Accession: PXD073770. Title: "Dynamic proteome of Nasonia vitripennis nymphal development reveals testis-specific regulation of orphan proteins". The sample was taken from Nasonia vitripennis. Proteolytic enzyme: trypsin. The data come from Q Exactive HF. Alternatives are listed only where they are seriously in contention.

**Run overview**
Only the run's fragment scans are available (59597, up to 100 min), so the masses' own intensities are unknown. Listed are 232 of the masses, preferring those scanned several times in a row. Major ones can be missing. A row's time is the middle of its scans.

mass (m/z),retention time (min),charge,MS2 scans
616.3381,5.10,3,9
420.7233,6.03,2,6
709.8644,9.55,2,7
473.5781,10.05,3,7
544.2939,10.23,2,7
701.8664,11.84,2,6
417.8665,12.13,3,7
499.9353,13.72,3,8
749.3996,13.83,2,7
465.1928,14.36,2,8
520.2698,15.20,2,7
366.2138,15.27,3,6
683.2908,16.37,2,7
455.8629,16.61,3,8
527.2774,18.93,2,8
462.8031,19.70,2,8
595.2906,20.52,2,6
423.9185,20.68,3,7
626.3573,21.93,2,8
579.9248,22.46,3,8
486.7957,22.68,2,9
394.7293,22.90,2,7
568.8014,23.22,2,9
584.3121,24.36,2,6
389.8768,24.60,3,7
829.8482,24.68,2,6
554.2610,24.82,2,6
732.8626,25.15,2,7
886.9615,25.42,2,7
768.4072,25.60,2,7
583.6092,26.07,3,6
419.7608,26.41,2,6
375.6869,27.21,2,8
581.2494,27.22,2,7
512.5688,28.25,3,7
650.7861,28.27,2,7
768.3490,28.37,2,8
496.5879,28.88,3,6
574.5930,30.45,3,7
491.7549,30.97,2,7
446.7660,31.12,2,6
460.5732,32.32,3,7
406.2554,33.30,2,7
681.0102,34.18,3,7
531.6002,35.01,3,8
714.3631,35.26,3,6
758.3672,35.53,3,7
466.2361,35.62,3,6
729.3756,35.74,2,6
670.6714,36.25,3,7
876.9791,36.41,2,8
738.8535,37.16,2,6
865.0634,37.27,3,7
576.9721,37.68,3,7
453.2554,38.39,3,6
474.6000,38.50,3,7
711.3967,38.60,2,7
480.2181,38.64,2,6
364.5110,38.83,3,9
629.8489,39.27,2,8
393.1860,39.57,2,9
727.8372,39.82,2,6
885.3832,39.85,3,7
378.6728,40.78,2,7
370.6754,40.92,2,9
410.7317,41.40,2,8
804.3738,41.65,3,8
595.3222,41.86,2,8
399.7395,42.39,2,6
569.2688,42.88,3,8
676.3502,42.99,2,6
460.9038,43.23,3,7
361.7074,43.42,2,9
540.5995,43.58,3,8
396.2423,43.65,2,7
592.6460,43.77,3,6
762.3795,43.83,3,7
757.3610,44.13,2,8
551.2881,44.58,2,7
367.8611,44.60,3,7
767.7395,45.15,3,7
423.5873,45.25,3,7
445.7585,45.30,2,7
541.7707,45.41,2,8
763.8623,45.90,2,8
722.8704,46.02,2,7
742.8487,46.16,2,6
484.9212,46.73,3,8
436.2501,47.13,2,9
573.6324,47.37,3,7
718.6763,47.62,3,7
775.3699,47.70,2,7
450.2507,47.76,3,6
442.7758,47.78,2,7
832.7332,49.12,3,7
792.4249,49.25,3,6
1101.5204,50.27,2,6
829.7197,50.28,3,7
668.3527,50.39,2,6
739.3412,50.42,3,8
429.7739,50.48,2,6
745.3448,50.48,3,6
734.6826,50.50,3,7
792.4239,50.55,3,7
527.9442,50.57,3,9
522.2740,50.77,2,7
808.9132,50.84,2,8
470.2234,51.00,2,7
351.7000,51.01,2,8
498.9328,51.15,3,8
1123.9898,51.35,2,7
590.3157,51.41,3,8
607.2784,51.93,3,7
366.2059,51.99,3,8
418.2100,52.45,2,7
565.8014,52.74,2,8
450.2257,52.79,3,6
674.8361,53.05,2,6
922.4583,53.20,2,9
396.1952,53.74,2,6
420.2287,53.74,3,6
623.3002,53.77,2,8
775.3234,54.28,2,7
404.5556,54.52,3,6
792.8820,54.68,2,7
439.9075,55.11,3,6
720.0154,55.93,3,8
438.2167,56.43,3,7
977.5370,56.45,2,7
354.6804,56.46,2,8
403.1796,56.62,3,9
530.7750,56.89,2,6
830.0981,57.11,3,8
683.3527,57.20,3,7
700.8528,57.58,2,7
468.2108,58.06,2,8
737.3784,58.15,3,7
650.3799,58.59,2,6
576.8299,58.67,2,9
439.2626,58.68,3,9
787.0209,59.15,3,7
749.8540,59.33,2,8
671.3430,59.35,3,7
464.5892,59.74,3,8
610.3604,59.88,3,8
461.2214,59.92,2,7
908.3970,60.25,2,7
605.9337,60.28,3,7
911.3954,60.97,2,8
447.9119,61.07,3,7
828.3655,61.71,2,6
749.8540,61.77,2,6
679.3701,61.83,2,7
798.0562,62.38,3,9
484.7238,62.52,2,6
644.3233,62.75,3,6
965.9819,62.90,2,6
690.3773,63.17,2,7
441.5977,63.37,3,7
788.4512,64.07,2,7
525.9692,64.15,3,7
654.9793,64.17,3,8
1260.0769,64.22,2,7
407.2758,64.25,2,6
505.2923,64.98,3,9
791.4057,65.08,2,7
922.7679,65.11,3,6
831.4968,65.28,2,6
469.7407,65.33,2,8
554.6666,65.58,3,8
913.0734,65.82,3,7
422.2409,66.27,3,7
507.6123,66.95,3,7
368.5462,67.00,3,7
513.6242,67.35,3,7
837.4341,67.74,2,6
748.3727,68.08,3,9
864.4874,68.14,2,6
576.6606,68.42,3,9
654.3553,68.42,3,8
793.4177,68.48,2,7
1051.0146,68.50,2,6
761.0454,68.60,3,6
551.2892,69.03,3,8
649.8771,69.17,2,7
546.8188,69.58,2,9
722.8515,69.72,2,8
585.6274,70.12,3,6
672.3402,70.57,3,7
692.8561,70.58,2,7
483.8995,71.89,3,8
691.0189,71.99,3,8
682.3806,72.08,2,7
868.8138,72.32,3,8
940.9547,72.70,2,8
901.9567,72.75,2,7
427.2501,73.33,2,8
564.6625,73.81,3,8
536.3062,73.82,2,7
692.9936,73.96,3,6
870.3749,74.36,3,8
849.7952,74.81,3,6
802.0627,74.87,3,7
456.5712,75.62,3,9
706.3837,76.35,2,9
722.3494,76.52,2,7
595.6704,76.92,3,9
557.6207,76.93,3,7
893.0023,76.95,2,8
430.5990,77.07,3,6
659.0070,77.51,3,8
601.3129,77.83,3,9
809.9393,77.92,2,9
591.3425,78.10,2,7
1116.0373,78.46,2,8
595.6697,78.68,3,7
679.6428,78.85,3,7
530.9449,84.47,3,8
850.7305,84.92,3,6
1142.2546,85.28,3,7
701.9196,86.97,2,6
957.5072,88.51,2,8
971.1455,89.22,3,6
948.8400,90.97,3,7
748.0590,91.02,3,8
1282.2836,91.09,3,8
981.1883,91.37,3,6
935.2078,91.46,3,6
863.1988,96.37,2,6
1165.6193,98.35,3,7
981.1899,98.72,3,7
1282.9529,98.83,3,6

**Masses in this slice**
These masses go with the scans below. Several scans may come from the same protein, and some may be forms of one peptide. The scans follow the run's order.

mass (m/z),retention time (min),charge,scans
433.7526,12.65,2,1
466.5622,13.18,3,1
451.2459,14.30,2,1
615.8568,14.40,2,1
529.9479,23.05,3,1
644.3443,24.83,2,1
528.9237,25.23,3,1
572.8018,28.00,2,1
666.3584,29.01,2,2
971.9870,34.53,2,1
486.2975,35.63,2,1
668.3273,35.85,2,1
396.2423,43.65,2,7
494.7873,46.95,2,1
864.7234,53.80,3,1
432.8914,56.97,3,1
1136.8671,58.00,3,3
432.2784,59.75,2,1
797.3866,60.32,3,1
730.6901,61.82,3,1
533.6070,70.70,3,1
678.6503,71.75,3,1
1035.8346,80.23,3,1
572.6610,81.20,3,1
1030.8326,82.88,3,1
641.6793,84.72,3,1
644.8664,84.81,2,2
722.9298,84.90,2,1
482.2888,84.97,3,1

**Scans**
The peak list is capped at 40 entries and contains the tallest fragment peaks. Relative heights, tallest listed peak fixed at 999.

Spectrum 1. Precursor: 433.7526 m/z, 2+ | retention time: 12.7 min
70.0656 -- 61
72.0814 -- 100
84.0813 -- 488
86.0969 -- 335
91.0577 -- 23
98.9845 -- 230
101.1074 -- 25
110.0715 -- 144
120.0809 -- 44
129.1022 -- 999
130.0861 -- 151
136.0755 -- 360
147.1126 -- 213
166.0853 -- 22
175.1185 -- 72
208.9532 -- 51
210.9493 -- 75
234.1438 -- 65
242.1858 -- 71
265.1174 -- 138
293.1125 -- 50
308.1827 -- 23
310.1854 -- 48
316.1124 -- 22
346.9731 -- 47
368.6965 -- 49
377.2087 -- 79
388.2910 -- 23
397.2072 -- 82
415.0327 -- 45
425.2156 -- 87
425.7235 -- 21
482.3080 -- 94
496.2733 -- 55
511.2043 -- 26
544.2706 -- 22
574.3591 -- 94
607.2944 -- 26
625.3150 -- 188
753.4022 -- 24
Candidate: LKEVYSK
Confidence in the match: 0.99
Fragment annotation:
m/z 72.0814: imm(V)
m/z 84.0813: imm(K-17)
m/z 86.0969: imm(L/I)
m/z 101.1074: imm(K)
m/z 129.1022: y1-18
m/z 130.0861: y1-17
m/z 136.0755: imm(Y)
m/z 147.1126: y1
m/z 234.1438: y2
m/z 242.1858: b2
m/z 308.1827: b5-18(2+)
m/z 368.6965: y6-17(2+)
m/z 377.2087: y6(2+)
m/z 397.2072: y3
m/z 496.2733: y4
m/z 625.3150: y5
m/z 753.4022: y6

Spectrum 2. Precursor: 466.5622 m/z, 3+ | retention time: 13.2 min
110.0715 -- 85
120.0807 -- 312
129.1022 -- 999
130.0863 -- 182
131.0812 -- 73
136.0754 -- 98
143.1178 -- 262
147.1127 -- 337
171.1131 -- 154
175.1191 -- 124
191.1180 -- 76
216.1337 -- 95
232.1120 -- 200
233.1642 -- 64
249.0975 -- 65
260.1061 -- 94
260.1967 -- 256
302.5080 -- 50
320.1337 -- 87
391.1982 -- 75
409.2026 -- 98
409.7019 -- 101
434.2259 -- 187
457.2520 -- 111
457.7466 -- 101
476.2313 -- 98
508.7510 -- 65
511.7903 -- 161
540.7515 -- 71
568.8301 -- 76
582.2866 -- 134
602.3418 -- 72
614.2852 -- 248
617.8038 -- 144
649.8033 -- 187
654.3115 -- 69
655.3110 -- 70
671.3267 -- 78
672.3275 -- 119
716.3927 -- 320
Candidate: VAFEKDEEKM(+15.99)R
Confidence in the match: 0.99
Fragment annotation:
m/z 120.0807: imm(F)
m/z 143.1178: a2
m/z 171.1131: b2
m/z 175.1191: y1
m/z 476.2313: y7(2+)
m/z 508.7510: y8-64(2+)
m/z 540.7515: y8(2+)
m/z 582.2866: y9-64(2+)
m/z 614.2852: y9(2+)
m/z 617.8038: y10-64(2+)
m/z 649.8033: y10(2+)
m/z 672.3275: b6-18

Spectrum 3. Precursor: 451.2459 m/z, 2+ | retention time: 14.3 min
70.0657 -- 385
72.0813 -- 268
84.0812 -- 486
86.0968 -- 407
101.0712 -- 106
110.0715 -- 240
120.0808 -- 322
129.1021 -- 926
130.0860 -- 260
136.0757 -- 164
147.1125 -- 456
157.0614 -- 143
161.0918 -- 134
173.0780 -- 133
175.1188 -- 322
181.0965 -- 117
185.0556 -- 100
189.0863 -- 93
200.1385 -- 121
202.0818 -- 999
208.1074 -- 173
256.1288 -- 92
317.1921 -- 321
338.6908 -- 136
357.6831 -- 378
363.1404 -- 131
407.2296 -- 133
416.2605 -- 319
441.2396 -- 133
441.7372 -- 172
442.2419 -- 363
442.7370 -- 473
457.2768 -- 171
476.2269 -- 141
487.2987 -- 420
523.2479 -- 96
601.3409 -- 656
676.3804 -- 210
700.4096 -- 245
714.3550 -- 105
Candidate: SNVNAVAAR
Confidence in the match: 0.99
Fragment annotation:
m/z 72.0813: imm(V)
m/z 175.1188: y1
m/z 185.0556: b2-17
m/z 202.0818: b2
m/z 317.1921: y3
m/z 416.2605: y4
m/z 442.2419: precursor-18(2+)
m/z 442.7370: precursor-17(2+)
m/z 487.2987: y5
m/z 601.3409: y6
m/z 700.4096: y7

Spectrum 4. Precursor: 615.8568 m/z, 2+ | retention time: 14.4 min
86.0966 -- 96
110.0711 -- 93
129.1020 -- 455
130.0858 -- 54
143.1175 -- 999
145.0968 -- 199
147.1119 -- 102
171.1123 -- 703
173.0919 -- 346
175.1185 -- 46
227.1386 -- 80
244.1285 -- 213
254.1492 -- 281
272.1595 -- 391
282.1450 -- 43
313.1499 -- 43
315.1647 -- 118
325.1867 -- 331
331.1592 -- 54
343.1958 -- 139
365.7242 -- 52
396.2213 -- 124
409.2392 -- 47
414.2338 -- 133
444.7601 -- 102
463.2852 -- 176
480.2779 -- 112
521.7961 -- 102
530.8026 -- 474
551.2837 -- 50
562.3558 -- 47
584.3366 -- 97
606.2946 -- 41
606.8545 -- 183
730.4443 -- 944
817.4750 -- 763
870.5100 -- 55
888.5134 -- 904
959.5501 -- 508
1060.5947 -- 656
Candidate: AVTAASPAVSTKK
Confidence in the match: 0.99
Fragment annotation:
m/z 129.1020: y1-18
m/z 130.0858: y1-17
m/z 143.1175: a2
m/z 145.0968: internal TA-28
m/z 147.1119: y1
m/z 171.1123: b2
m/z 173.0919: internal TA
m/z 244.1285: internal TAA
m/z 254.1492: b3-18
m/z 272.1595: b3
m/z 325.1867: b4-18
m/z 331.1592: internal TAAS
m/z 343.1958: b4
m/z 365.7242: y7(2+)
m/z 396.2213: b5-18
m/z 409.2392: y8(2+)
m/z 414.2338: b5
m/z 444.7601: y9(2+)
m/z 463.2852: y4
m/z 480.2779: y10(2+)
m/z 521.7961: y11-18(2+)
m/z 530.8026: y11(2+)
m/z 562.3558: y5
m/z 584.3366: internal PAVSTK
m/z 606.8545: precursor-18(2+)
m/z 730.4443: y7
m/z 817.4750: y8
m/z 870.5100: y9-18
m/z 888.5134: y9
m/z 959.5501: y10
m/z 1060.5947: y11

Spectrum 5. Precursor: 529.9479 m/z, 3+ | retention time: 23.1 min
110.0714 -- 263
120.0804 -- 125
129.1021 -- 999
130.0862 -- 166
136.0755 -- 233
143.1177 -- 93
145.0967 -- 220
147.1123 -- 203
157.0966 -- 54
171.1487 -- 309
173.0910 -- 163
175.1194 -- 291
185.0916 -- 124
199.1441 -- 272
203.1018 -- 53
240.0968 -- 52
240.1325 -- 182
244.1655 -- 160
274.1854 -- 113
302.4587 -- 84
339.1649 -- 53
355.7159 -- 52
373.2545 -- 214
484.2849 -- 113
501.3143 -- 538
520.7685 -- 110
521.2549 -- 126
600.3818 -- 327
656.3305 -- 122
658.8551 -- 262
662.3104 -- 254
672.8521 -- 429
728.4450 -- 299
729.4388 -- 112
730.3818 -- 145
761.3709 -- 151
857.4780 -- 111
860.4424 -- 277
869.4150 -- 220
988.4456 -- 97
Candidate: EKSPSTTEQVQVVR
Confidence in the match: 0.99
Fragment annotation:
m/z 173.0910: b3(2+)
m/z 175.1194: y1
m/z 240.1325: b2-18
m/z 274.1854: y2
m/z 373.2545: y3
m/z 484.2849: y4-17
m/z 501.3143: y4
m/z 600.3818: y5
m/z 728.4450: y6
m/z 857.4780: y7
m/z 988.4456: b9

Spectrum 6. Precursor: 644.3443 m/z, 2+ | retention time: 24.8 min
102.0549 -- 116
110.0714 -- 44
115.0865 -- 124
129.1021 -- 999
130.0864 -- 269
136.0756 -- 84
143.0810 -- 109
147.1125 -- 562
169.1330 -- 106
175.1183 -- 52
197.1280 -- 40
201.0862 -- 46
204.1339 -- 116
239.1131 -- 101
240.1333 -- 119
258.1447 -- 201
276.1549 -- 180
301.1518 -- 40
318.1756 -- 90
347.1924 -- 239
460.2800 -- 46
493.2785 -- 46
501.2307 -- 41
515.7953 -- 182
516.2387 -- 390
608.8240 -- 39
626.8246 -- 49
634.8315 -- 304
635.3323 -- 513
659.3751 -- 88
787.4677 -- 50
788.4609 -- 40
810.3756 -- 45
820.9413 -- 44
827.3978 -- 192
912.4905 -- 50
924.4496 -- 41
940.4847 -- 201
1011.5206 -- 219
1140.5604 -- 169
Candidate: AADSGVKLEVNGK
Confidence in the match: 0.90
Fragment annotation:
m/z 102.0549: imm(E)
m/z 115.0865: a2
m/z 129.1021: y1-18
m/z 130.0864: y1-17
m/z 143.0810: b2
m/z 147.1125: y1
m/z 204.1339: y2
m/z 301.1518: y3-17
m/z 318.1756: y3
m/z 501.2307: b6
m/z 515.7953: y10(2+)
m/z 608.8240: y12(2+)
m/z 635.3323: precursor-18(2+)
m/z 659.3751: y6
m/z 787.4677: y7

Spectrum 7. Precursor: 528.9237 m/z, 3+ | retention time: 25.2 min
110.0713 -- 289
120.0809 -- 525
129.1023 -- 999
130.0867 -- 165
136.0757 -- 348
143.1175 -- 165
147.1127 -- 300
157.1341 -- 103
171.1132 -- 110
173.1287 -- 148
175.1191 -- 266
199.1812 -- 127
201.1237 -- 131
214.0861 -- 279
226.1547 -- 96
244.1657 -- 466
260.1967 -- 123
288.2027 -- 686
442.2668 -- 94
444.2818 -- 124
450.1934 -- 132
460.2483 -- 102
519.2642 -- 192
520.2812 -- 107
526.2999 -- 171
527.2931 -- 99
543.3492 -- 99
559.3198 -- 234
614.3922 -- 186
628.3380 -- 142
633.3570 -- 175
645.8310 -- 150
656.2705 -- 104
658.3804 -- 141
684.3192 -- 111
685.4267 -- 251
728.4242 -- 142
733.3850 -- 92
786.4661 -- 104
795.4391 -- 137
Candidate: FM(+15.99)TEHQHVVGDLR
Confidence in the match: 0.99
Fragment annotation:
m/z 110.0713: imm(H)
m/z 120.0809: imm(F)
m/z 175.1191: y1
m/z 288.2027: y2
m/z 460.2483: y4
m/z 559.3198: y5
m/z 645.8310: y11(2+)
m/z 658.3804: y6
m/z 795.4391: y7

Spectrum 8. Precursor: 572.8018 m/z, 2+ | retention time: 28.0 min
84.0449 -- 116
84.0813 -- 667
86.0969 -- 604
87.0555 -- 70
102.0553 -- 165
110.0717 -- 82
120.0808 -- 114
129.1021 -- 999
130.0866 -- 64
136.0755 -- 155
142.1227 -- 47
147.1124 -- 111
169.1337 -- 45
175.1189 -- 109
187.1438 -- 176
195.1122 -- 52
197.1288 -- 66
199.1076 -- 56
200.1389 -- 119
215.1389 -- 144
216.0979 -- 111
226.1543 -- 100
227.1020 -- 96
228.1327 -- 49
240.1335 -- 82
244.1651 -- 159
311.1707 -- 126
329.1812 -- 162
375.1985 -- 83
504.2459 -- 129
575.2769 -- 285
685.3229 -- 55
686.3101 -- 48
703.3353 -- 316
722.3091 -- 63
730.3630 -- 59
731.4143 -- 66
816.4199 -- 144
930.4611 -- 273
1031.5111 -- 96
Candidate: ITNLQAEAER
Confidence in the match: 0.99
Fragment annotation:
m/z 84.0449: imm(E-18)
m/z 86.0969: imm(L/I)
m/z 87.0555: imm(N)
m/z 102.0553: imm(E)
m/z 175.1189: y1
m/z 187.1438: a2
m/z 197.1288: b2-18
m/z 200.1389: internal NL-28
m/z 215.1389: b2
m/z 216.0979: internal TN
m/z 228.1327: internal NL
m/z 311.1707: b3-18
m/z 329.1812: b3
m/z 375.1985: y3
m/z 504.2459: y4
m/z 575.2769: y5
m/z 685.3229: y6-18
m/z 686.3101: y6-17
m/z 703.3353: y6
m/z 816.4199: y7
m/z 930.4611: y8
m/z 1031.5111: y9

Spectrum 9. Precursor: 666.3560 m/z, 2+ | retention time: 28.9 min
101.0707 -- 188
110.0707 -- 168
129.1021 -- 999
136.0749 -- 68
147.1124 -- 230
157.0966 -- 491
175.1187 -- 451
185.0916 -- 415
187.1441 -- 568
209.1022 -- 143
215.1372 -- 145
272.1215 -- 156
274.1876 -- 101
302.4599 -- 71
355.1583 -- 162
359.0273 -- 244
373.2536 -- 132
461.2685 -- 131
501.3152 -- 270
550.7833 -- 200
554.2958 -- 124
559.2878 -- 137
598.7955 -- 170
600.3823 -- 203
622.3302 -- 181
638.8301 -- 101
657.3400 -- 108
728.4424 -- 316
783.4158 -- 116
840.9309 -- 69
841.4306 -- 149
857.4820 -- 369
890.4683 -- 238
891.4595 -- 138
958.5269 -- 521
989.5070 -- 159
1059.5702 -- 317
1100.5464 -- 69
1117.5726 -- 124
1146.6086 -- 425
Candidate: SPSTTEQVQVVR with an M+1 precursor
Confidence in the match: 0.99
Fragment annotation:
m/z 101.0707: imm(Q)
m/z 157.0966: a2
m/z 175.1187: y1
m/z 185.0916: b2
m/z 272.1215: b3
m/z 274.1876: y2
m/z 355.1583: b4-18
m/z 373.2536: y3
m/z 501.3152: y4
m/z 600.3823: y5
m/z 622.3302: y11(2+)
m/z 657.3400: precursor-17(2+)
m/z 728.4424: y6
m/z 857.4820: y7
m/z 958.5269: y8
m/z 1059.5702: y9
m/z 1146.6086: y10

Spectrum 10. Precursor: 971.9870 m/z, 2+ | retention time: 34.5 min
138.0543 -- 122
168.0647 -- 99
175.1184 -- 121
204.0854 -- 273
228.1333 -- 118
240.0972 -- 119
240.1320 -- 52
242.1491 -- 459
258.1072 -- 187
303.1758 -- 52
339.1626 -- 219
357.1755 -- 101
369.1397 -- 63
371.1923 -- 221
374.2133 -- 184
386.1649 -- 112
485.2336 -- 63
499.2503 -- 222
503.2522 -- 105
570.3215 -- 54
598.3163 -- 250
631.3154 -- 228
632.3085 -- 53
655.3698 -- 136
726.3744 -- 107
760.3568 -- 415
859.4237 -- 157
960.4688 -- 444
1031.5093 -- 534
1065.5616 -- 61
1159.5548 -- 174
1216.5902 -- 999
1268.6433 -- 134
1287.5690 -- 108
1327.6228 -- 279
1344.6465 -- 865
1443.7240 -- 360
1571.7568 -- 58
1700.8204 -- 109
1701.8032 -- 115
Candidate: LQEQVQGQATVEQEAQR with an M+1 precursor
Confidence in the match: 0.99
Fragment annotation:
m/z 175.1184: y1
m/z 228.1333: internal QV
m/z 240.0972: internal QE-18
m/z 242.1491: b2
m/z 258.1072: internal QE
m/z 303.1758: y2
m/z 339.1626: internal EQV-18
m/z 357.1755: internal EQV
m/z 371.1923: b3
m/z 374.2133: y3
m/z 386.1649: internal QEQ
m/z 485.2336: internal QEQV
m/z 499.2503: b4
m/z 503.2522: y4
m/z 570.3215: a5
m/z 598.3163: b5
m/z 631.3154: y5
m/z 726.3744: b6
m/z 760.3568: y6
m/z 859.4237: y7
m/z 960.4688: y8
m/z 1031.5093: y9
m/z 1159.5548: y10
m/z 1216.5902: y11
m/z 1327.6228: y12-17
m/z 1344.6465: y12
m/z 1443.7240: y13
m/z 1571.7568: y14
m/z 1700.8204: y15

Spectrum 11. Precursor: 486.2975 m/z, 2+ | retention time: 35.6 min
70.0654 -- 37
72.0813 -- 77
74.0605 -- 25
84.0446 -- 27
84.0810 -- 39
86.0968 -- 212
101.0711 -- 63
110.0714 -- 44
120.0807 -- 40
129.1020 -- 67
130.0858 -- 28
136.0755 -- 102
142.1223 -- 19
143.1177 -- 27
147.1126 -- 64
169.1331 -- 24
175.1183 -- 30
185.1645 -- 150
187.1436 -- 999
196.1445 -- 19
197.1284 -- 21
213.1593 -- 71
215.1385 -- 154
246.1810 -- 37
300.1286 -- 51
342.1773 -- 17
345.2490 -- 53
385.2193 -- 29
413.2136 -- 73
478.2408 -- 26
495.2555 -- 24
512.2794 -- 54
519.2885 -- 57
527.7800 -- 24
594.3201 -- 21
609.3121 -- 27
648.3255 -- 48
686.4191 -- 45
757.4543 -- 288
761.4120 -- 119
Candidate: TIANNIVVK
Confidence in the match: 0.99
Fragment annotation:
m/z 72.0813: imm(V)
m/z 74.0605: a1
m/z 84.0810: imm(K-17)
m/z 86.0968: imm(L/I)
m/z 129.1020: y1-18
m/z 130.0858: y1-17
m/z 147.1126: y1
m/z 185.1645: internal IV-28
m/z 187.1436: a2
m/z 197.1284: b2-18
m/z 213.1593: internal IV
m/z 215.1385: b2
m/z 246.1810: y2
m/z 300.1286: internal ANN
m/z 342.1773: internal NNI
m/z 345.2490: y3
m/z 413.2136: internal IANN
m/z 686.4191: y6
m/z 757.4543: y7

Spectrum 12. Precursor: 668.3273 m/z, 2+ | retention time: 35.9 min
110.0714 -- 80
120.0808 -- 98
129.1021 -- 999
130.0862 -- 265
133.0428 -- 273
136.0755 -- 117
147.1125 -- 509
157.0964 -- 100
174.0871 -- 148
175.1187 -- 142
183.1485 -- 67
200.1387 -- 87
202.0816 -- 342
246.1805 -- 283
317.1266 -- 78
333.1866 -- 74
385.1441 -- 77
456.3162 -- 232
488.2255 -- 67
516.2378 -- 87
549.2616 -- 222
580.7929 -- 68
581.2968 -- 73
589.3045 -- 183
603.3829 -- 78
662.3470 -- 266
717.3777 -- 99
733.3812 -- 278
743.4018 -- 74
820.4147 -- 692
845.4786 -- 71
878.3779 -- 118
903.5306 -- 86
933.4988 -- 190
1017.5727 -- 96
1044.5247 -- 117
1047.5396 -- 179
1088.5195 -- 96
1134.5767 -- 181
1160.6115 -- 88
Candidate: NSSNLSALSEASR
Confidence in the match: 0.99
Fragment annotation:
m/z 174.0871: a2
m/z 175.1187: y1
m/z 202.0816: b2
m/z 333.1866: y3
m/z 385.1441: b4-18
m/z 516.2378: b5
m/z 549.2616: y5
m/z 662.3470: y6
m/z 733.3812: y7
m/z 820.4147: y8
m/z 933.4988: y9
m/z 1047.5396: y10
m/z 1134.5767: y11
Probably mixed in: GVC(+57.02)NGDKFPIVK (2+, m/z 667.35): y1 147.1125, b2 157.0964, y2 246.1805, b3 317.1266, y4 456.3162, y5 603.3829, b8 878.3779, y8 903.5306, y9 1017.5727, b10 1088.5195

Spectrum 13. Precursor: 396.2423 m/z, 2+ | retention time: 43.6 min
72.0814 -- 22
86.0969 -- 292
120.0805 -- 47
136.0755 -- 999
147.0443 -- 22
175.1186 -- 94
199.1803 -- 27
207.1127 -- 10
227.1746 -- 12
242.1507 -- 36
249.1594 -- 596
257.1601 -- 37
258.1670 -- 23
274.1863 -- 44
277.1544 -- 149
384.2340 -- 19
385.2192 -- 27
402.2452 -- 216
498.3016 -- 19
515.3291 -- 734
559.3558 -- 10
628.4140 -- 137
Candidate: YLVAGLR
Confidence in the match: 0.90
Fragment annotation:
m/z 72.0814: imm(V)
m/z 86.0969: imm(L/I)
m/z 136.0755: imm(Y)
m/z 175.1186: y1
m/z 242.1507: internal AGL
m/z 249.1594: a2
m/z 258.1670: y5(2+)
m/z 277.1544: b2
m/z 498.3016: y5-17
m/z 515.3291: y5
m/z 628.4140: y6

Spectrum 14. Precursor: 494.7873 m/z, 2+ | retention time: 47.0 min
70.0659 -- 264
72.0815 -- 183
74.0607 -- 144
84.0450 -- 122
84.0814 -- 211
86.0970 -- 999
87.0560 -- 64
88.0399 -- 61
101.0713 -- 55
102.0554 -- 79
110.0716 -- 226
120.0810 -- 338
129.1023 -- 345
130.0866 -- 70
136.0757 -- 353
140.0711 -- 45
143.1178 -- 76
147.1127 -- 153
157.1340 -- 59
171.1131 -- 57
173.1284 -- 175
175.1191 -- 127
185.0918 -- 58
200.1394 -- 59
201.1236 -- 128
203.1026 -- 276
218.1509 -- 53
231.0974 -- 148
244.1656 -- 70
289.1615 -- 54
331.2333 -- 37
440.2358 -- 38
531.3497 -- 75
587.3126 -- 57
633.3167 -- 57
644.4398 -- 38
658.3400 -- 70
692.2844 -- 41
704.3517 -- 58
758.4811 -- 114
Candidate: TENLSLLAK
Confidence in the match: 0.99
Fragment annotation:
m/z 74.0607: a1
m/z 84.0450: imm(E-18)
m/z 84.0814: imm(K-17)
m/z 86.0970: imm(L/I)
m/z 87.0560: imm(N)
m/z 102.0554: imm(E)
m/z 129.1023: y1-18
m/z 130.0866: y1-17
m/z 147.1127: y1
m/z 200.1394: y2-18
m/z 201.1236: y2-17
m/z 203.1026: a2
m/z 218.1509: y2
m/z 231.0974: b2
m/z 331.2333: y3
m/z 531.3497: y5
m/z 644.4398: y6
m/z 658.3400: b6
m/z 758.4811: y7

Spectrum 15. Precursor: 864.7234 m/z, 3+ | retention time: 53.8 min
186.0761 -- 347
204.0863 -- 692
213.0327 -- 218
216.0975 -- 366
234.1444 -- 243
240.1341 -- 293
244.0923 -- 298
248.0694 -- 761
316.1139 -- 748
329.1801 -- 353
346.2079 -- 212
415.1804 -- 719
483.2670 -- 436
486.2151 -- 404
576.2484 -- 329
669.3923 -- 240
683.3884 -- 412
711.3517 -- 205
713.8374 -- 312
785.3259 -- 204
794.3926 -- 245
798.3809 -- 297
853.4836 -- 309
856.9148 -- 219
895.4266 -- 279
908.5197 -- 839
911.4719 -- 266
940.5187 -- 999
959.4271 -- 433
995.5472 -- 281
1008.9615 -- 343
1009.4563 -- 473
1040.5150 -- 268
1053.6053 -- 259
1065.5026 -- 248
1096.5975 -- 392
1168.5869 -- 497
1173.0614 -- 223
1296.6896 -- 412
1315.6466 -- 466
Candidate: SC(+57.02)SQLVEDNEDM(+15.99)DISGLSLHQAK
Confidence in the match: 0.99
Fragment annotation:
m/z 248.0694: b2
m/z 329.1801: y3-17
m/z 346.2079: y3
m/z 483.2670: y4
m/z 576.2484: b5
m/z 683.3884: y6
m/z 853.4836: y8
m/z 940.5187: y9
m/z 959.4271: y17(2+)
m/z 1008.9615: y18(2+)
m/z 1009.4563: y18(2+) iso1
m/z 1053.6053: y10
m/z 1065.5026: y19(2+)

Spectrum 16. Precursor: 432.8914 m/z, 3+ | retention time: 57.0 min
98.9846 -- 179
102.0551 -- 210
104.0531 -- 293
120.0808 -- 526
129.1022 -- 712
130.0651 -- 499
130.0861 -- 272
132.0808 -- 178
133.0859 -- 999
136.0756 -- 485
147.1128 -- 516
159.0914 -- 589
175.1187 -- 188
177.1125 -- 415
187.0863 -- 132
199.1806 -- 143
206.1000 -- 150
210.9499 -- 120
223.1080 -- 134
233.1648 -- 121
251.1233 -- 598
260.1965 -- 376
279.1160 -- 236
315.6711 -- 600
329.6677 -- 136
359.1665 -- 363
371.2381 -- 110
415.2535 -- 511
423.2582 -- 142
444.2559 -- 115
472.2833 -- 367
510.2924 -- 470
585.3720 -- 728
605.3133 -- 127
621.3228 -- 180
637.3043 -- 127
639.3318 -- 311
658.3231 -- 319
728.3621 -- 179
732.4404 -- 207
Candidate: SDRLWESYLK
Confidence in the match: 0.99
Fragment annotation:
m/z 102.0551: imm(E)
m/z 129.1022: y1-18
m/z 130.0861: y1-17
m/z 136.0756: imm(Y)
m/z 147.1128: y1
m/z 159.0914: imm(W)
m/z 260.1965: y2
m/z 329.6677: b5(2+)
m/z 359.1665: b3
m/z 423.2582: y3
m/z 510.2924: y4
m/z 605.3133: y9(2+)
m/z 621.3228: y5-18
m/z 639.3318: y5
m/z 658.3231: b5
Probably mixed in: MFITVPR (2+, m/z 432.24): y1 175.1187, b2 279.1160, y3 371.2381, y4 472.2833, y5 585.3720, y6 732.4404

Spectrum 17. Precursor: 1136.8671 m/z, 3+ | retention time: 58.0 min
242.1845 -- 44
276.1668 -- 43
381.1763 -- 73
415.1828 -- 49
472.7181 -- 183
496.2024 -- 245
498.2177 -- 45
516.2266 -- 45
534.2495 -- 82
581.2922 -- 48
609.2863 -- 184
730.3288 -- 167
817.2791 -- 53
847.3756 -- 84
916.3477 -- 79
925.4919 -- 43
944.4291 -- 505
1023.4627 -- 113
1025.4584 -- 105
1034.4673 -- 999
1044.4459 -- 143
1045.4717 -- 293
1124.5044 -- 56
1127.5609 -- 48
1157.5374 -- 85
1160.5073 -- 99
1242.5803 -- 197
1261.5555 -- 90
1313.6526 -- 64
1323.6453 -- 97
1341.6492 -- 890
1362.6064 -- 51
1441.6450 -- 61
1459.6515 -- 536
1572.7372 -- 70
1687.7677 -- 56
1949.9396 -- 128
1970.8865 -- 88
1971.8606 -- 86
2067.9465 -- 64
Candidate: AILKPDESASDDVPPGEDLPTTDTPPTDEETR
Confidence in the match: 0.99
Fragment annotation:
m/z 242.1845: internal LK
m/z 276.1668: y2
m/z 381.1763: internal PPGE
m/z 415.1828: y7-18(2+)
m/z 472.7181: y8(2+)
m/z 496.2024: internal PPGED
m/z 516.2266: internal PTTDT
m/z 534.2495: y4
m/z 609.2863: internal PPGEDL
m/z 730.3288: y13(2+)
m/z 847.3756: y7
m/z 925.4919: b9
m/z 944.4291: y8
m/z 1025.4584: y19-18(2+)
m/z 1034.4673: y19(2+)
m/z 1045.4717: y9
m/z 1127.5609: b11
m/z 1160.5073: y10
m/z 1242.5803: b12
m/z 1261.5555: y11
m/z 1313.6526: a13
m/z 1323.6453: b13-18
m/z 1341.6492: b13
m/z 1362.6064: y12
m/z 1441.6450: y13-18
m/z 1459.6515: y13
m/z 1572.7372: y14
m/z 1687.7677: y15
m/z 1949.9396: b19
m/z 1970.8865: y18
m/z 2067.9465: y19

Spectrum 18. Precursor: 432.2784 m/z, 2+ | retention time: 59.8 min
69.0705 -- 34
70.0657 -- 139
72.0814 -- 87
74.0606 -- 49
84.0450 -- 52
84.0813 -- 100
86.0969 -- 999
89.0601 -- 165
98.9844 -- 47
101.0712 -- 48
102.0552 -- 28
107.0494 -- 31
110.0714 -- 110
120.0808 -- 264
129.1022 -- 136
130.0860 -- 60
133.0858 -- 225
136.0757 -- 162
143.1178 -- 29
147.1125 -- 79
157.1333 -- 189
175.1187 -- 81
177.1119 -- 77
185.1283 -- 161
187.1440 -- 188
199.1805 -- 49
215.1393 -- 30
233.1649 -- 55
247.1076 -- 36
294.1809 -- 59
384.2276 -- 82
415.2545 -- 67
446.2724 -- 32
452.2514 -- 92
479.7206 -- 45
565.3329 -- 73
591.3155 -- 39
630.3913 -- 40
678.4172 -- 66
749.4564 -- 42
Candidate: IAIIGTFK with an M+1 precursor
Confidence in the match: 0.99
Fragment annotation:
m/z 74.0606: imm(T)
m/z 84.0813: imm(K-17)
m/z 86.0969: imm(L/I)
m/z 120.0808: imm(F)
m/z 129.1022: y1-18
m/z 130.0860: y1-17
m/z 147.1125: y1
m/z 157.1333: a2
m/z 185.1283: b2
m/z 294.1809: y2
m/z 452.2514: y4
m/z 565.3329: y5
m/z 678.4172: y6
m/z 749.4564: y7

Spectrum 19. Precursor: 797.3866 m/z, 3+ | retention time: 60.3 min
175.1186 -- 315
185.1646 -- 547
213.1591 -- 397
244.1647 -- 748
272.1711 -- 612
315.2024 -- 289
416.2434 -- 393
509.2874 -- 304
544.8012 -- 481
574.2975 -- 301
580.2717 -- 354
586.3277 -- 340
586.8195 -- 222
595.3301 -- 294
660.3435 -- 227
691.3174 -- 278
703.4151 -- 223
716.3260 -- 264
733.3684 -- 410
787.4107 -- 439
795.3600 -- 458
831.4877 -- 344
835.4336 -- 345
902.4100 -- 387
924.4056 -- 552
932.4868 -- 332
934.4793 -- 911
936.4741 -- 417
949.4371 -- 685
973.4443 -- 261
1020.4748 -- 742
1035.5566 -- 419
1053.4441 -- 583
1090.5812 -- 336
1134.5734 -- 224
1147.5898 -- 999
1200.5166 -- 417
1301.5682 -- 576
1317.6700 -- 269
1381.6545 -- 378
Candidate: KPNLHLQWATFEESQGNFDK with an M+1 precursor
Confidence in the match: 0.90
Fragment annotation:
m/z 416.2434: b7(2+)
m/z 509.2874: b8(2+)
m/z 544.8012: b9(2+)
m/z 580.2717: y5
m/z 586.3277: b10-18(2+)
m/z 586.8195: b10-17(2+)
m/z 595.3301: b10(2+)
m/z 660.3435: b11-17(2+)
m/z 691.3174: y6-17
m/z 703.4151: b6
m/z 733.3684: b12(2+)
m/z 795.3600: y7
m/z 831.4877: b7
m/z 924.4056: y8
m/z 1053.4441: y9
m/z 1200.5166: y10
m/z 1301.5682: y11

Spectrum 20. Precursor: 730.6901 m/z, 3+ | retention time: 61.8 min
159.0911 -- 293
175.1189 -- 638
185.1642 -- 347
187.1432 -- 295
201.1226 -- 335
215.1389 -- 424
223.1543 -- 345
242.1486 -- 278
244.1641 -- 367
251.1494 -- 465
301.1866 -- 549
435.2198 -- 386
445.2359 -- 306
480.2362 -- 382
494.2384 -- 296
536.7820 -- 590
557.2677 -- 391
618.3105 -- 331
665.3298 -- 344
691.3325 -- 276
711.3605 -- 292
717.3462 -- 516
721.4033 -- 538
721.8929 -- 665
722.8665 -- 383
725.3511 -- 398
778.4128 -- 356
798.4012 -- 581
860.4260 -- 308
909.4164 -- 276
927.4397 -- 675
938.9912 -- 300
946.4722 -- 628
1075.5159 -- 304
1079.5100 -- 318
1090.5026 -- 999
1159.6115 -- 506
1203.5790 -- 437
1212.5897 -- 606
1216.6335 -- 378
Candidate: RGDLDKAC(+57.02)ALYESYINSSK
Confidence in the match: 0.90
Fragment annotation:
m/z 435.2198: y4
m/z 494.2384: b9(2+)
m/z 557.2677: b5
m/z 711.3605: y6
m/z 798.4012: y7
m/z 927.4397: y8
m/z 1090.5026: y9
m/z 1203.5790: y10

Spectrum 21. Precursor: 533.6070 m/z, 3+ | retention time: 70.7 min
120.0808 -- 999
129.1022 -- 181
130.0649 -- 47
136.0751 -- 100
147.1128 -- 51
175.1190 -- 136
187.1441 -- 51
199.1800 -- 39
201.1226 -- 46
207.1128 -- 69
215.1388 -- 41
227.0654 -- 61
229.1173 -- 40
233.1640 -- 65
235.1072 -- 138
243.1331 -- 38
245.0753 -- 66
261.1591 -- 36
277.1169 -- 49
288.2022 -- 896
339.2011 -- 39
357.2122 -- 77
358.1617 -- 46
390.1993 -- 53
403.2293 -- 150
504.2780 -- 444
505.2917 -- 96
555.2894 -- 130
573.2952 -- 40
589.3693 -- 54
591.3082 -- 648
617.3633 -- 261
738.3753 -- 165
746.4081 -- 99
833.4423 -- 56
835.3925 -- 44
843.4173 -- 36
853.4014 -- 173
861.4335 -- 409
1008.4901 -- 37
Candidate: KVEFLEDFSTDIR
Confidence in the match: 0.99
Fragment annotation:
m/z 120.0808: imm(F)
m/z 175.1190: y1
m/z 201.1226: internal VE-28
m/z 207.1128: internal FS-28
m/z 215.1388: internal LE-28
m/z 227.0654: internal ED-18
m/z 229.1173: internal VE
m/z 233.1640: internal FL-28
m/z 235.1072: internal FS
m/z 243.1331: internal LE
m/z 245.0753: internal ED
m/z 261.1591: internal FL
m/z 277.1169: internal EF
m/z 288.2022: y2
m/z 339.2011: b3-18
m/z 357.2122: b3
m/z 358.1617: internal LED
m/z 390.1993: internal EFL
m/z 403.2293: y3
m/z 504.2780: b4
m/z 573.2952: y5-18
m/z 589.3693: a5
m/z 591.3082: y5
m/z 617.3633: b5
m/z 738.3753: y6
m/z 746.4081: b6
m/z 833.4423: a7
m/z 835.3925: y7-18
m/z 843.4173: b7-18
m/z 853.4014: y7
m/z 861.4335: b7

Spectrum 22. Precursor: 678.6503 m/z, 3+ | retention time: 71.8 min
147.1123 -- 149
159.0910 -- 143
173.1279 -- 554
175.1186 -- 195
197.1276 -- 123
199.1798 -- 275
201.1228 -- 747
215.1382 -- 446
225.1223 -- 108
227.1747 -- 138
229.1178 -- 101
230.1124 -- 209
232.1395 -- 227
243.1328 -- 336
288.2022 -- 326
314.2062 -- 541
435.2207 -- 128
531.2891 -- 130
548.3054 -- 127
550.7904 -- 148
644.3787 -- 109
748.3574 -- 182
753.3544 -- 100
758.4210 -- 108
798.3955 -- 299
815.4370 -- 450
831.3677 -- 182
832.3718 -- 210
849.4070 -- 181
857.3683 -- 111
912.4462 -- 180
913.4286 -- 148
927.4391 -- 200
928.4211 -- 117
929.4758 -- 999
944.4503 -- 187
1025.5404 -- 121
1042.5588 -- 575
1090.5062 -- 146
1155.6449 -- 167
Against scan 20, the neutral mass is about 156.12 Da lighter. Shared peaks include that scan's y4, y7, y8 and y9.
Candidate: GDLDKAC(+57.02)ALYESYINSSK
Confidence in the match: 0.90
Fragment annotation:
m/z 147.1123: y1
m/z 435.2207: y4
m/z 548.3054: y5
m/z 753.3544: y13(2+)
m/z 798.3955: y7
m/z 831.3677: b8
m/z 927.4391: y8
m/z 944.4503: b9
m/z 1090.5062: y9
Probably mixed in: SLLLNGNLQDLR (2+, m/z 678.39): y1 175.1186, b2 201.1228, y2 288.2022, b3 314.2062, y4 531.2891, y6 758.4210, y7 815.4370, y8 929.4758, y9 1042.5588, y10 1155.6449

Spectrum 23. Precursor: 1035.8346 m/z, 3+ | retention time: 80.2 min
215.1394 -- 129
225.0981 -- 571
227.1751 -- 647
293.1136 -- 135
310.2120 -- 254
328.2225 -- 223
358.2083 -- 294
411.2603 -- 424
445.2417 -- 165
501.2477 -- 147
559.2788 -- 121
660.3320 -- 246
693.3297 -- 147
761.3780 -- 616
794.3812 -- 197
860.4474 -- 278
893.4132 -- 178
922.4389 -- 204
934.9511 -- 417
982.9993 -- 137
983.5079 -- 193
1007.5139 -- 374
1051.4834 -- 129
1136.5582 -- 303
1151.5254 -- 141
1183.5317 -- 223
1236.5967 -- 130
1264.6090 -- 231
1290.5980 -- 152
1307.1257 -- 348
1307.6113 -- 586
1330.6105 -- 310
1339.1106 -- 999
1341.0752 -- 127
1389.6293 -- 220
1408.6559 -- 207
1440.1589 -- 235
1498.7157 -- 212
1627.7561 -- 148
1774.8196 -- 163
Candidate: LLTTPTLGYM(+15.99)SHFESFQEFVTTNSPNK
Confidence in the match: 0.99
Fragment annotation:
m/z 215.1394: internal LT
m/z 225.0981: internal SH
m/z 227.1751: b2
m/z 310.2120: b3-18
m/z 328.2225: b3
m/z 358.2083: y3
m/z 411.2603: b4-18
m/z 445.2417: y4
m/z 559.2788: y5
m/z 660.3320: y6
m/z 761.3780: y7
m/z 860.4474: y8
m/z 1007.5139: y9
m/z 1136.5582: y10
m/z 1151.5254: y20-64(2+)
m/z 1183.5317: y20(2+)
m/z 1264.6090: y11
m/z 1290.5980: y22(2+)
m/z 1330.6105: y23-17(2+)
m/z 1339.1106: y23(2+)
m/z 1389.6293: y24(2+)
m/z 1440.1589: y25(2+)
m/z 1498.7157: y13
m/z 1627.7561: y14
m/z 1774.8196: y15

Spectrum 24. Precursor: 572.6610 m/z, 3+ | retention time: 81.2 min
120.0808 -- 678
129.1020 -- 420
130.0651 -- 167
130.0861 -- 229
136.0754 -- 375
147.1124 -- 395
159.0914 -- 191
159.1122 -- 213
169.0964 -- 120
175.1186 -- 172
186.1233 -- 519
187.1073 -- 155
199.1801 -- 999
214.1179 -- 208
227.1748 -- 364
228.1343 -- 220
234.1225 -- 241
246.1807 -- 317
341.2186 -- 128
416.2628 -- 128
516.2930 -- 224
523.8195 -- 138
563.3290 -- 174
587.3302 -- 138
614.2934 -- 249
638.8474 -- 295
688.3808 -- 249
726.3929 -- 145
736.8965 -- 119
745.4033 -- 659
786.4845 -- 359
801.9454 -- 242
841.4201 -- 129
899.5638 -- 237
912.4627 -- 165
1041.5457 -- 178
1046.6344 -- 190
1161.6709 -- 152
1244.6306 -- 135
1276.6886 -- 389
Candidate: ILNVDDFLALRAEVK
Confidence in the match: 0.99
Fragment annotation:
m/z 120.0808: imm(F)
m/z 129.1020: y1-18
m/z 130.0861: y1-17
m/z 147.1124: y1
m/z 186.1233: internal NV-28
m/z 199.1801: a2
m/z 214.1179: internal NV
m/z 227.1748: b2
m/z 228.1343: internal LN
m/z 246.1807: y2
m/z 341.2186: b3
m/z 523.8195: y9(2+)
m/z 638.8474: y11(2+)
m/z 688.3808: y12(2+)
m/z 736.8965: y13-17(2+)
m/z 745.4033: y13(2+)
m/z 786.4845: y7
m/z 801.9454: y14(2+)
m/z 899.5638: y8
m/z 1046.6344: y9
m/z 1161.6709: y10
m/z 1276.6886: y11

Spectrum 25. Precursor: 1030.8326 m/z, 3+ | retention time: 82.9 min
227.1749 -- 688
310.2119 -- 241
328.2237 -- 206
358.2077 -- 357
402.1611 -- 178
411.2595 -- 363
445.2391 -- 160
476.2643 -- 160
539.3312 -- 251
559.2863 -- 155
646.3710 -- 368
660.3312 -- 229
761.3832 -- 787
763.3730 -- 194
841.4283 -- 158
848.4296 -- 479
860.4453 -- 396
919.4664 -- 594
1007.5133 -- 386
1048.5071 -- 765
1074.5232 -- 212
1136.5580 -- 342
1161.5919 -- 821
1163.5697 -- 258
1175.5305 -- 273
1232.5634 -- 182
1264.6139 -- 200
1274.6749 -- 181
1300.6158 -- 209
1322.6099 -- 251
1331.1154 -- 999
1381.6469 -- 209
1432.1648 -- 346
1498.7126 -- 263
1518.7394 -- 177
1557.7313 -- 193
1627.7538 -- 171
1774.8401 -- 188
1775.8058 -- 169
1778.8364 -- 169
Candidate: LLTTPTLGYMSHFESFQEFVTTNSPNK with an M+1 precursor
Confidence in the match: 0.99
Fragment annotation:
m/z 227.1749: b2
m/z 310.2119: b3-18
m/z 328.2237: b3
m/z 358.2077: y3
m/z 411.2595: b4-18
m/z 445.2391: y4
m/z 559.2863: y5
m/z 660.3312: y6
m/z 761.3832: y7
m/z 860.4453: y8
m/z 1007.5133: y9
m/z 1136.5580: y10
m/z 1175.5305: y20(2+)
m/z 1264.6139: y11
m/z 1322.6099: y23-17(2+)
m/z 1331.1154: y23(2+)
m/z 1381.6469: y24(2+)
m/z 1432.1648: y25(2+)
m/z 1498.7126: y13
m/z 1627.7538: y14
m/z 1774.8401: y15

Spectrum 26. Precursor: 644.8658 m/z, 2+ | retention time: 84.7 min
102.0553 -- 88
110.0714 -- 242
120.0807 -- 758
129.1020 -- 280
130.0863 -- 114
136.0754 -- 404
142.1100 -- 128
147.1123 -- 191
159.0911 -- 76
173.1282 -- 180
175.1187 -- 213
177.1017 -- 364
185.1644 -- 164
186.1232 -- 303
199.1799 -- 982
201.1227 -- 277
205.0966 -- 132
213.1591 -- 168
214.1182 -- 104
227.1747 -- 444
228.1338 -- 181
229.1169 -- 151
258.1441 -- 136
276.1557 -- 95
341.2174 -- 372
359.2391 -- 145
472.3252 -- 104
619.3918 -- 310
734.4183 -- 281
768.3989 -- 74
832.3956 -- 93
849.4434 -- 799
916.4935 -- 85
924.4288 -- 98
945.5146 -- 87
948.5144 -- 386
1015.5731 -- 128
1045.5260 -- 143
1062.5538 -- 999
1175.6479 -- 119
Against scan 24, the neutral mass is about 427.24 Da lighter. Shared peaks include scan 24's b2 and b3. Shifted by that mass: that scan's y7 to 359.2391 (y3 here), y8 to 472.3252 (y4 here), y9 to 619.3918 (y5 here), y10 to 734.4183 (y6 here), y11 to 849.4434 (y7 here).
Candidate: ILNVDDFLALR
Confidence in the match: 0.99
Fragment annotation:
m/z 120.0807: imm(F)
m/z 175.1187: y1
m/z 186.1232: internal NV-28
m/z 199.1799: a2
m/z 214.1182: internal NV
m/z 227.1747: b2
m/z 228.1338: internal LN
m/z 341.2174: b3
m/z 359.2391: y3
m/z 472.3252: y4
m/z 619.3918: y5
m/z 734.4183: y6
m/z 849.4434: y7
m/z 948.5144: y8
m/z 1045.5260: y9-17
m/z 1062.5538: y9
m/z 1175.6479: y10

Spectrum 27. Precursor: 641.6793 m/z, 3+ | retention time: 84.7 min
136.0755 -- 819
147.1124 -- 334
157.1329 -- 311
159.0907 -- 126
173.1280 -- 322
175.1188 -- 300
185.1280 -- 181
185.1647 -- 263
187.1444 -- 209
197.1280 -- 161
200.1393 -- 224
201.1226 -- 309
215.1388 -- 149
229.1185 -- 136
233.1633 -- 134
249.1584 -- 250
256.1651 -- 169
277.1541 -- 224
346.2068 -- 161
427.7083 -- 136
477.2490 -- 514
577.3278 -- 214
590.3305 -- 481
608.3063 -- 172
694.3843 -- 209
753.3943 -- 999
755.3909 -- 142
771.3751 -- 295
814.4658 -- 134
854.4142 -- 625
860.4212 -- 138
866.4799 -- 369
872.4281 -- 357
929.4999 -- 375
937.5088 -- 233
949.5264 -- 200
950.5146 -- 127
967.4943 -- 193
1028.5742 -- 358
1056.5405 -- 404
Candidate: NAIHTAYTLAIYLMQAK with an M+1 precursor
Confidence in the match: 0.99
Fragment annotation:
m/z 136.0755: imm(Y)
m/z 147.1124: y1
m/z 157.1329: internal AI-28
m/z 185.1280: internal AI
m/z 187.1444: internal TL-28
m/z 197.1280: internal TL-18
m/z 200.1393: y2-18
m/z 201.1226: y2-17
m/z 215.1388: internal TL
m/z 249.1584: internal IY-28
m/z 277.1541: internal IY
m/z 346.2068: y3
m/z 427.7083: b8-18(2+)
m/z 477.2490: y4
m/z 590.3305: y5
m/z 608.3063: b6
m/z 753.3943: y6
m/z 771.3751: b7
m/z 854.4142: b8-18
m/z 866.4799: y7
m/z 872.4281: b8
m/z 937.5088: y8
m/z 967.4943: b9-18
m/z 1056.5405: b10

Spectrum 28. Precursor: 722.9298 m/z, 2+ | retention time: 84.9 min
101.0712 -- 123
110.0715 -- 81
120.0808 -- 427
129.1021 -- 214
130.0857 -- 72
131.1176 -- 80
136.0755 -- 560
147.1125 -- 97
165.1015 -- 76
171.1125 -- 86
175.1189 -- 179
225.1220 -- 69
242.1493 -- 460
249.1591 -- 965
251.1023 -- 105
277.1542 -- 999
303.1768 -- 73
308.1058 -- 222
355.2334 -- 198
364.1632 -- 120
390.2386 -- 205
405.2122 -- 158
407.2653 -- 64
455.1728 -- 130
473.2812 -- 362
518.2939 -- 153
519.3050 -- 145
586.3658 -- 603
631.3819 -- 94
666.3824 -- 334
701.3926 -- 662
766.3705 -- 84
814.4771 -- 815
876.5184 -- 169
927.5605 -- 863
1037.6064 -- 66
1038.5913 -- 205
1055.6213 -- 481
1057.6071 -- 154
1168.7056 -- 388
Candidate: LYLQLIDLGLQR
Confidence in the match: 0.99
Fragment annotation:
m/z 101.0712: imm(Q)
m/z 136.0755: imm(Y)
m/z 171.1125: internal LG
m/z 175.1189: y1
m/z 242.1493: internal LQ
m/z 249.1591: a2
m/z 277.1542: b2
m/z 303.1768: y2
m/z 355.2334: internal LQL
m/z 390.2386: b3
m/z 405.2122: internal YLQ
m/z 473.2812: y4
m/z 518.2939: b4
m/z 519.3050: y9-18(2+)
m/z 586.3658: y5
m/z 631.3819: b5
m/z 666.3824: y11(2+)
m/z 701.3926: y6
m/z 814.4771: y7
m/z 927.5605: y8
m/z 1037.6064: y9-18
m/z 1038.5913: y9-17
m/z 1055.6213: y9
m/z 1168.7056: y10

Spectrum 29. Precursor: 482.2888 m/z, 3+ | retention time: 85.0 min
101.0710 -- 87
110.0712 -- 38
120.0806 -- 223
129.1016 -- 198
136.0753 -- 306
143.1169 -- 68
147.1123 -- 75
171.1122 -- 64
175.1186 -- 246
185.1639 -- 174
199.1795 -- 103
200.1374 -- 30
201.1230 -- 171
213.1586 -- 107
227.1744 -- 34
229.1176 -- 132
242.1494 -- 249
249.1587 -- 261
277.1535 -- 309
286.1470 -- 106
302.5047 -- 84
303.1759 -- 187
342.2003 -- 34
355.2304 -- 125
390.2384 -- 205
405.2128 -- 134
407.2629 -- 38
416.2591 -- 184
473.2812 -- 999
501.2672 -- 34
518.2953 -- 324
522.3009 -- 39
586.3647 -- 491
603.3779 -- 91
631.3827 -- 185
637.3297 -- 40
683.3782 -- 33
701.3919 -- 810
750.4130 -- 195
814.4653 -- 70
Same neutral mass as scan 28, in a different charge state and at about the same time. Recurring here: that scan's b3, b4, b5, y1, y2, y4, y5 and y6.
Candidate: LYLQLIDLGLQR
Confidence in the match: 0.99
Fragment annotation:
m/z 101.0710: imm(Q)
m/z 136.0753: imm(Y)
m/z 143.1169: internal LG-28
m/z 171.1122: internal LG
m/z 175.1186: y1
m/z 199.1795: internal LI-28
m/z 201.1230: internal ID-28
m/z 227.1744: internal LI
m/z 229.1176: internal ID
m/z 242.1494: internal LQ
m/z 249.1587: a2
m/z 277.1535: b2
m/z 286.1470: y2-17
m/z 303.1759: y2
m/z 342.2003: internal LID
m/z 355.2304: internal LQL
m/z 390.2384: b3
m/z 405.2128: internal YLQ
m/z 416.2591: y3
m/z 473.2812: y4
m/z 501.2672: b4-17
m/z 518.2953: b4
m/z 586.3647: y5
m/z 631.3827: b5
m/z 683.3782: y6-18
m/z 701.3919: y6

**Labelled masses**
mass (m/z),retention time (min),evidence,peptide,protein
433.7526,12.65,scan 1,LKEVYSK,Huntingtin interacting protein 1 (A0A7M7G6B8)
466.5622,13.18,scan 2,VAFEKDEEKM(+15.99)R,Pre-mRNA-processing factor 39 (A0A7M7J4K8)
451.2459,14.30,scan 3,SNVNAVAAR,Pre-mRNA-processing factor 39 (A0A7M7J4K8)
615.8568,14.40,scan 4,AVTAASPAVSTKK,Pre-mRNA-processing factor 39 (A0A7M7J4K8)
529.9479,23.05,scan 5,EKSPSTTEQVQVVR,Huntingtin interacting protein 1 (A0A7M7G6B8)
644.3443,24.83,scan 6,AADSGVKLEVNGK,Huntingtin interacting protein 1 (A0A7M7G6B8)
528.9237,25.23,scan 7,FM(+15.99)TEHQHVVGDLR,Huntingtin interacting protein 1 (A0A7M7G6B8)
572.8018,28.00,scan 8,ITNLQAEAER,Huntingtin interacting protein 1 (A0A7M7G6B8)
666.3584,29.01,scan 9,SPSTTEQVQVVR with an M+1 precursor,Huntingtin interacting protein 1 (A0A7M7G6B8)
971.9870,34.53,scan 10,LQEQVQGQATVEQEAQR with an M+1 precursor,Huntingtin interacting protein 1 (A0A7M7G6B8)
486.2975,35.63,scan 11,TIANNIVVK,Pre-mRNA-processing factor 39 (A0A7M7J4K8)
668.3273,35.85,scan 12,NSSNLSALSEASR,Huntingtin interacting protein 1 (A0A7M7G6B8)
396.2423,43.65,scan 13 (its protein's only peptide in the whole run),YLVAGLR,GCF C-terminal domain-containing protein (A0A7M7LL52) (rests on one peptide)
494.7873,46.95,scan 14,TENLSLLAK,Huntingtin interacting protein 1 (A0A7M7G6B8)
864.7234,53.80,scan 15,SC(+57.02)SQLVEDNEDM(+15.99)DISGLSLHQAK,Huntingtin interacting protein 1 (A0A7M7G6B8)
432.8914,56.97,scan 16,SDRLWESYLK,Pre-mRNA-processing factor 39 (A0A7M7J4K8)
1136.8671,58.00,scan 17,AILKPDESASDDVPPGEDLPTTDTPPTDEETR,Pre-mRNA-processing factor 39 (A0A7M7J4K8)
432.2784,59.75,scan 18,IAIIGTFK with an M+1 precursor,Huntingtin interacting protein 1 (A0A7M7G6B8)
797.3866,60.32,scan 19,KPNLHLQWATFEESQGNFDK with an M+1 precursor,Pre-mRNA-processing factor 39 (A0A7M7J4K8)
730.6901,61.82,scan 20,RGDLDKAC(+57.02)ALYESYINSSK,Pre-mRNA-processing factor 39 (A0A7M7J4K8)
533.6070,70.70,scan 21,KVEFLEDFSTDIR,Pre-mRNA-processing factor 39 (A0A7M7J4K8)
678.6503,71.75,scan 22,GDLDKAC(+57.02)ALYESYINSSK,Pre-mRNA-processing factor 39 (A0A7M7J4K8)
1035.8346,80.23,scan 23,LLTTPTLGYM(+15.99)SHFESFQEFVTTNSPNK,Pre-mRNA-processing factor 39 (A0A7M7J4K8)
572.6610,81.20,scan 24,ILNVDDFLALRAEVK,Pre-mRNA-processing factor 39 (A0A7M7J4K8)
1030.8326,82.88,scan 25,LLTTPTLGYMSHFESFQEFVTTNSPNK with an M+1 precursor,Pre-mRNA-processing factor 39 (A0A7M7J4K8)
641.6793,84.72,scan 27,NAIHTAYTLAIYLMQAK with an M+1 precursor,Huntingtin interacting protein 1 (A0A7M7G6B8)
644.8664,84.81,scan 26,ILNVDDFLALR,Pre-mRNA-processing factor 39 (A0A7M7J4K8)
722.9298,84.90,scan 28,LYLQLIDLGLQR,Pre-mRNA-processing factor 39 (A0A7M7J4K8)
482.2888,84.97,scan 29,LYLQLIDLGLQR,Pre-mRNA-processing factor 39 (A0A7M7J4K8)

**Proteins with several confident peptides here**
- Scans 1, 5, 6, 7, 8, 9, 10, 12, 14, 15, 18 and 27: 12 peptides of Huntingtin interacting protein 1 (A0A7M7G6B8). These scans cover residues 48-55, 363-375, 430-436, 476-492, 512-520, 549-558, 642-658, 693-706, 760-772, 878-890 and 905-927 of its 967 residues.
- Scans 2, 3, 4, 11, 16, 17, 19, 20, 21, 22, 23, 24, 25, 26, 28 and 29: 14 peptides of Pre-mRNA-processing factor 39 (A0A7M7J4K8). These scans cover residues 29-41, 591-601, 617-626, 644-717, 733-741, 833-852, 881-899, 902-910, 942-953 and 986-998 of its 1119 residues.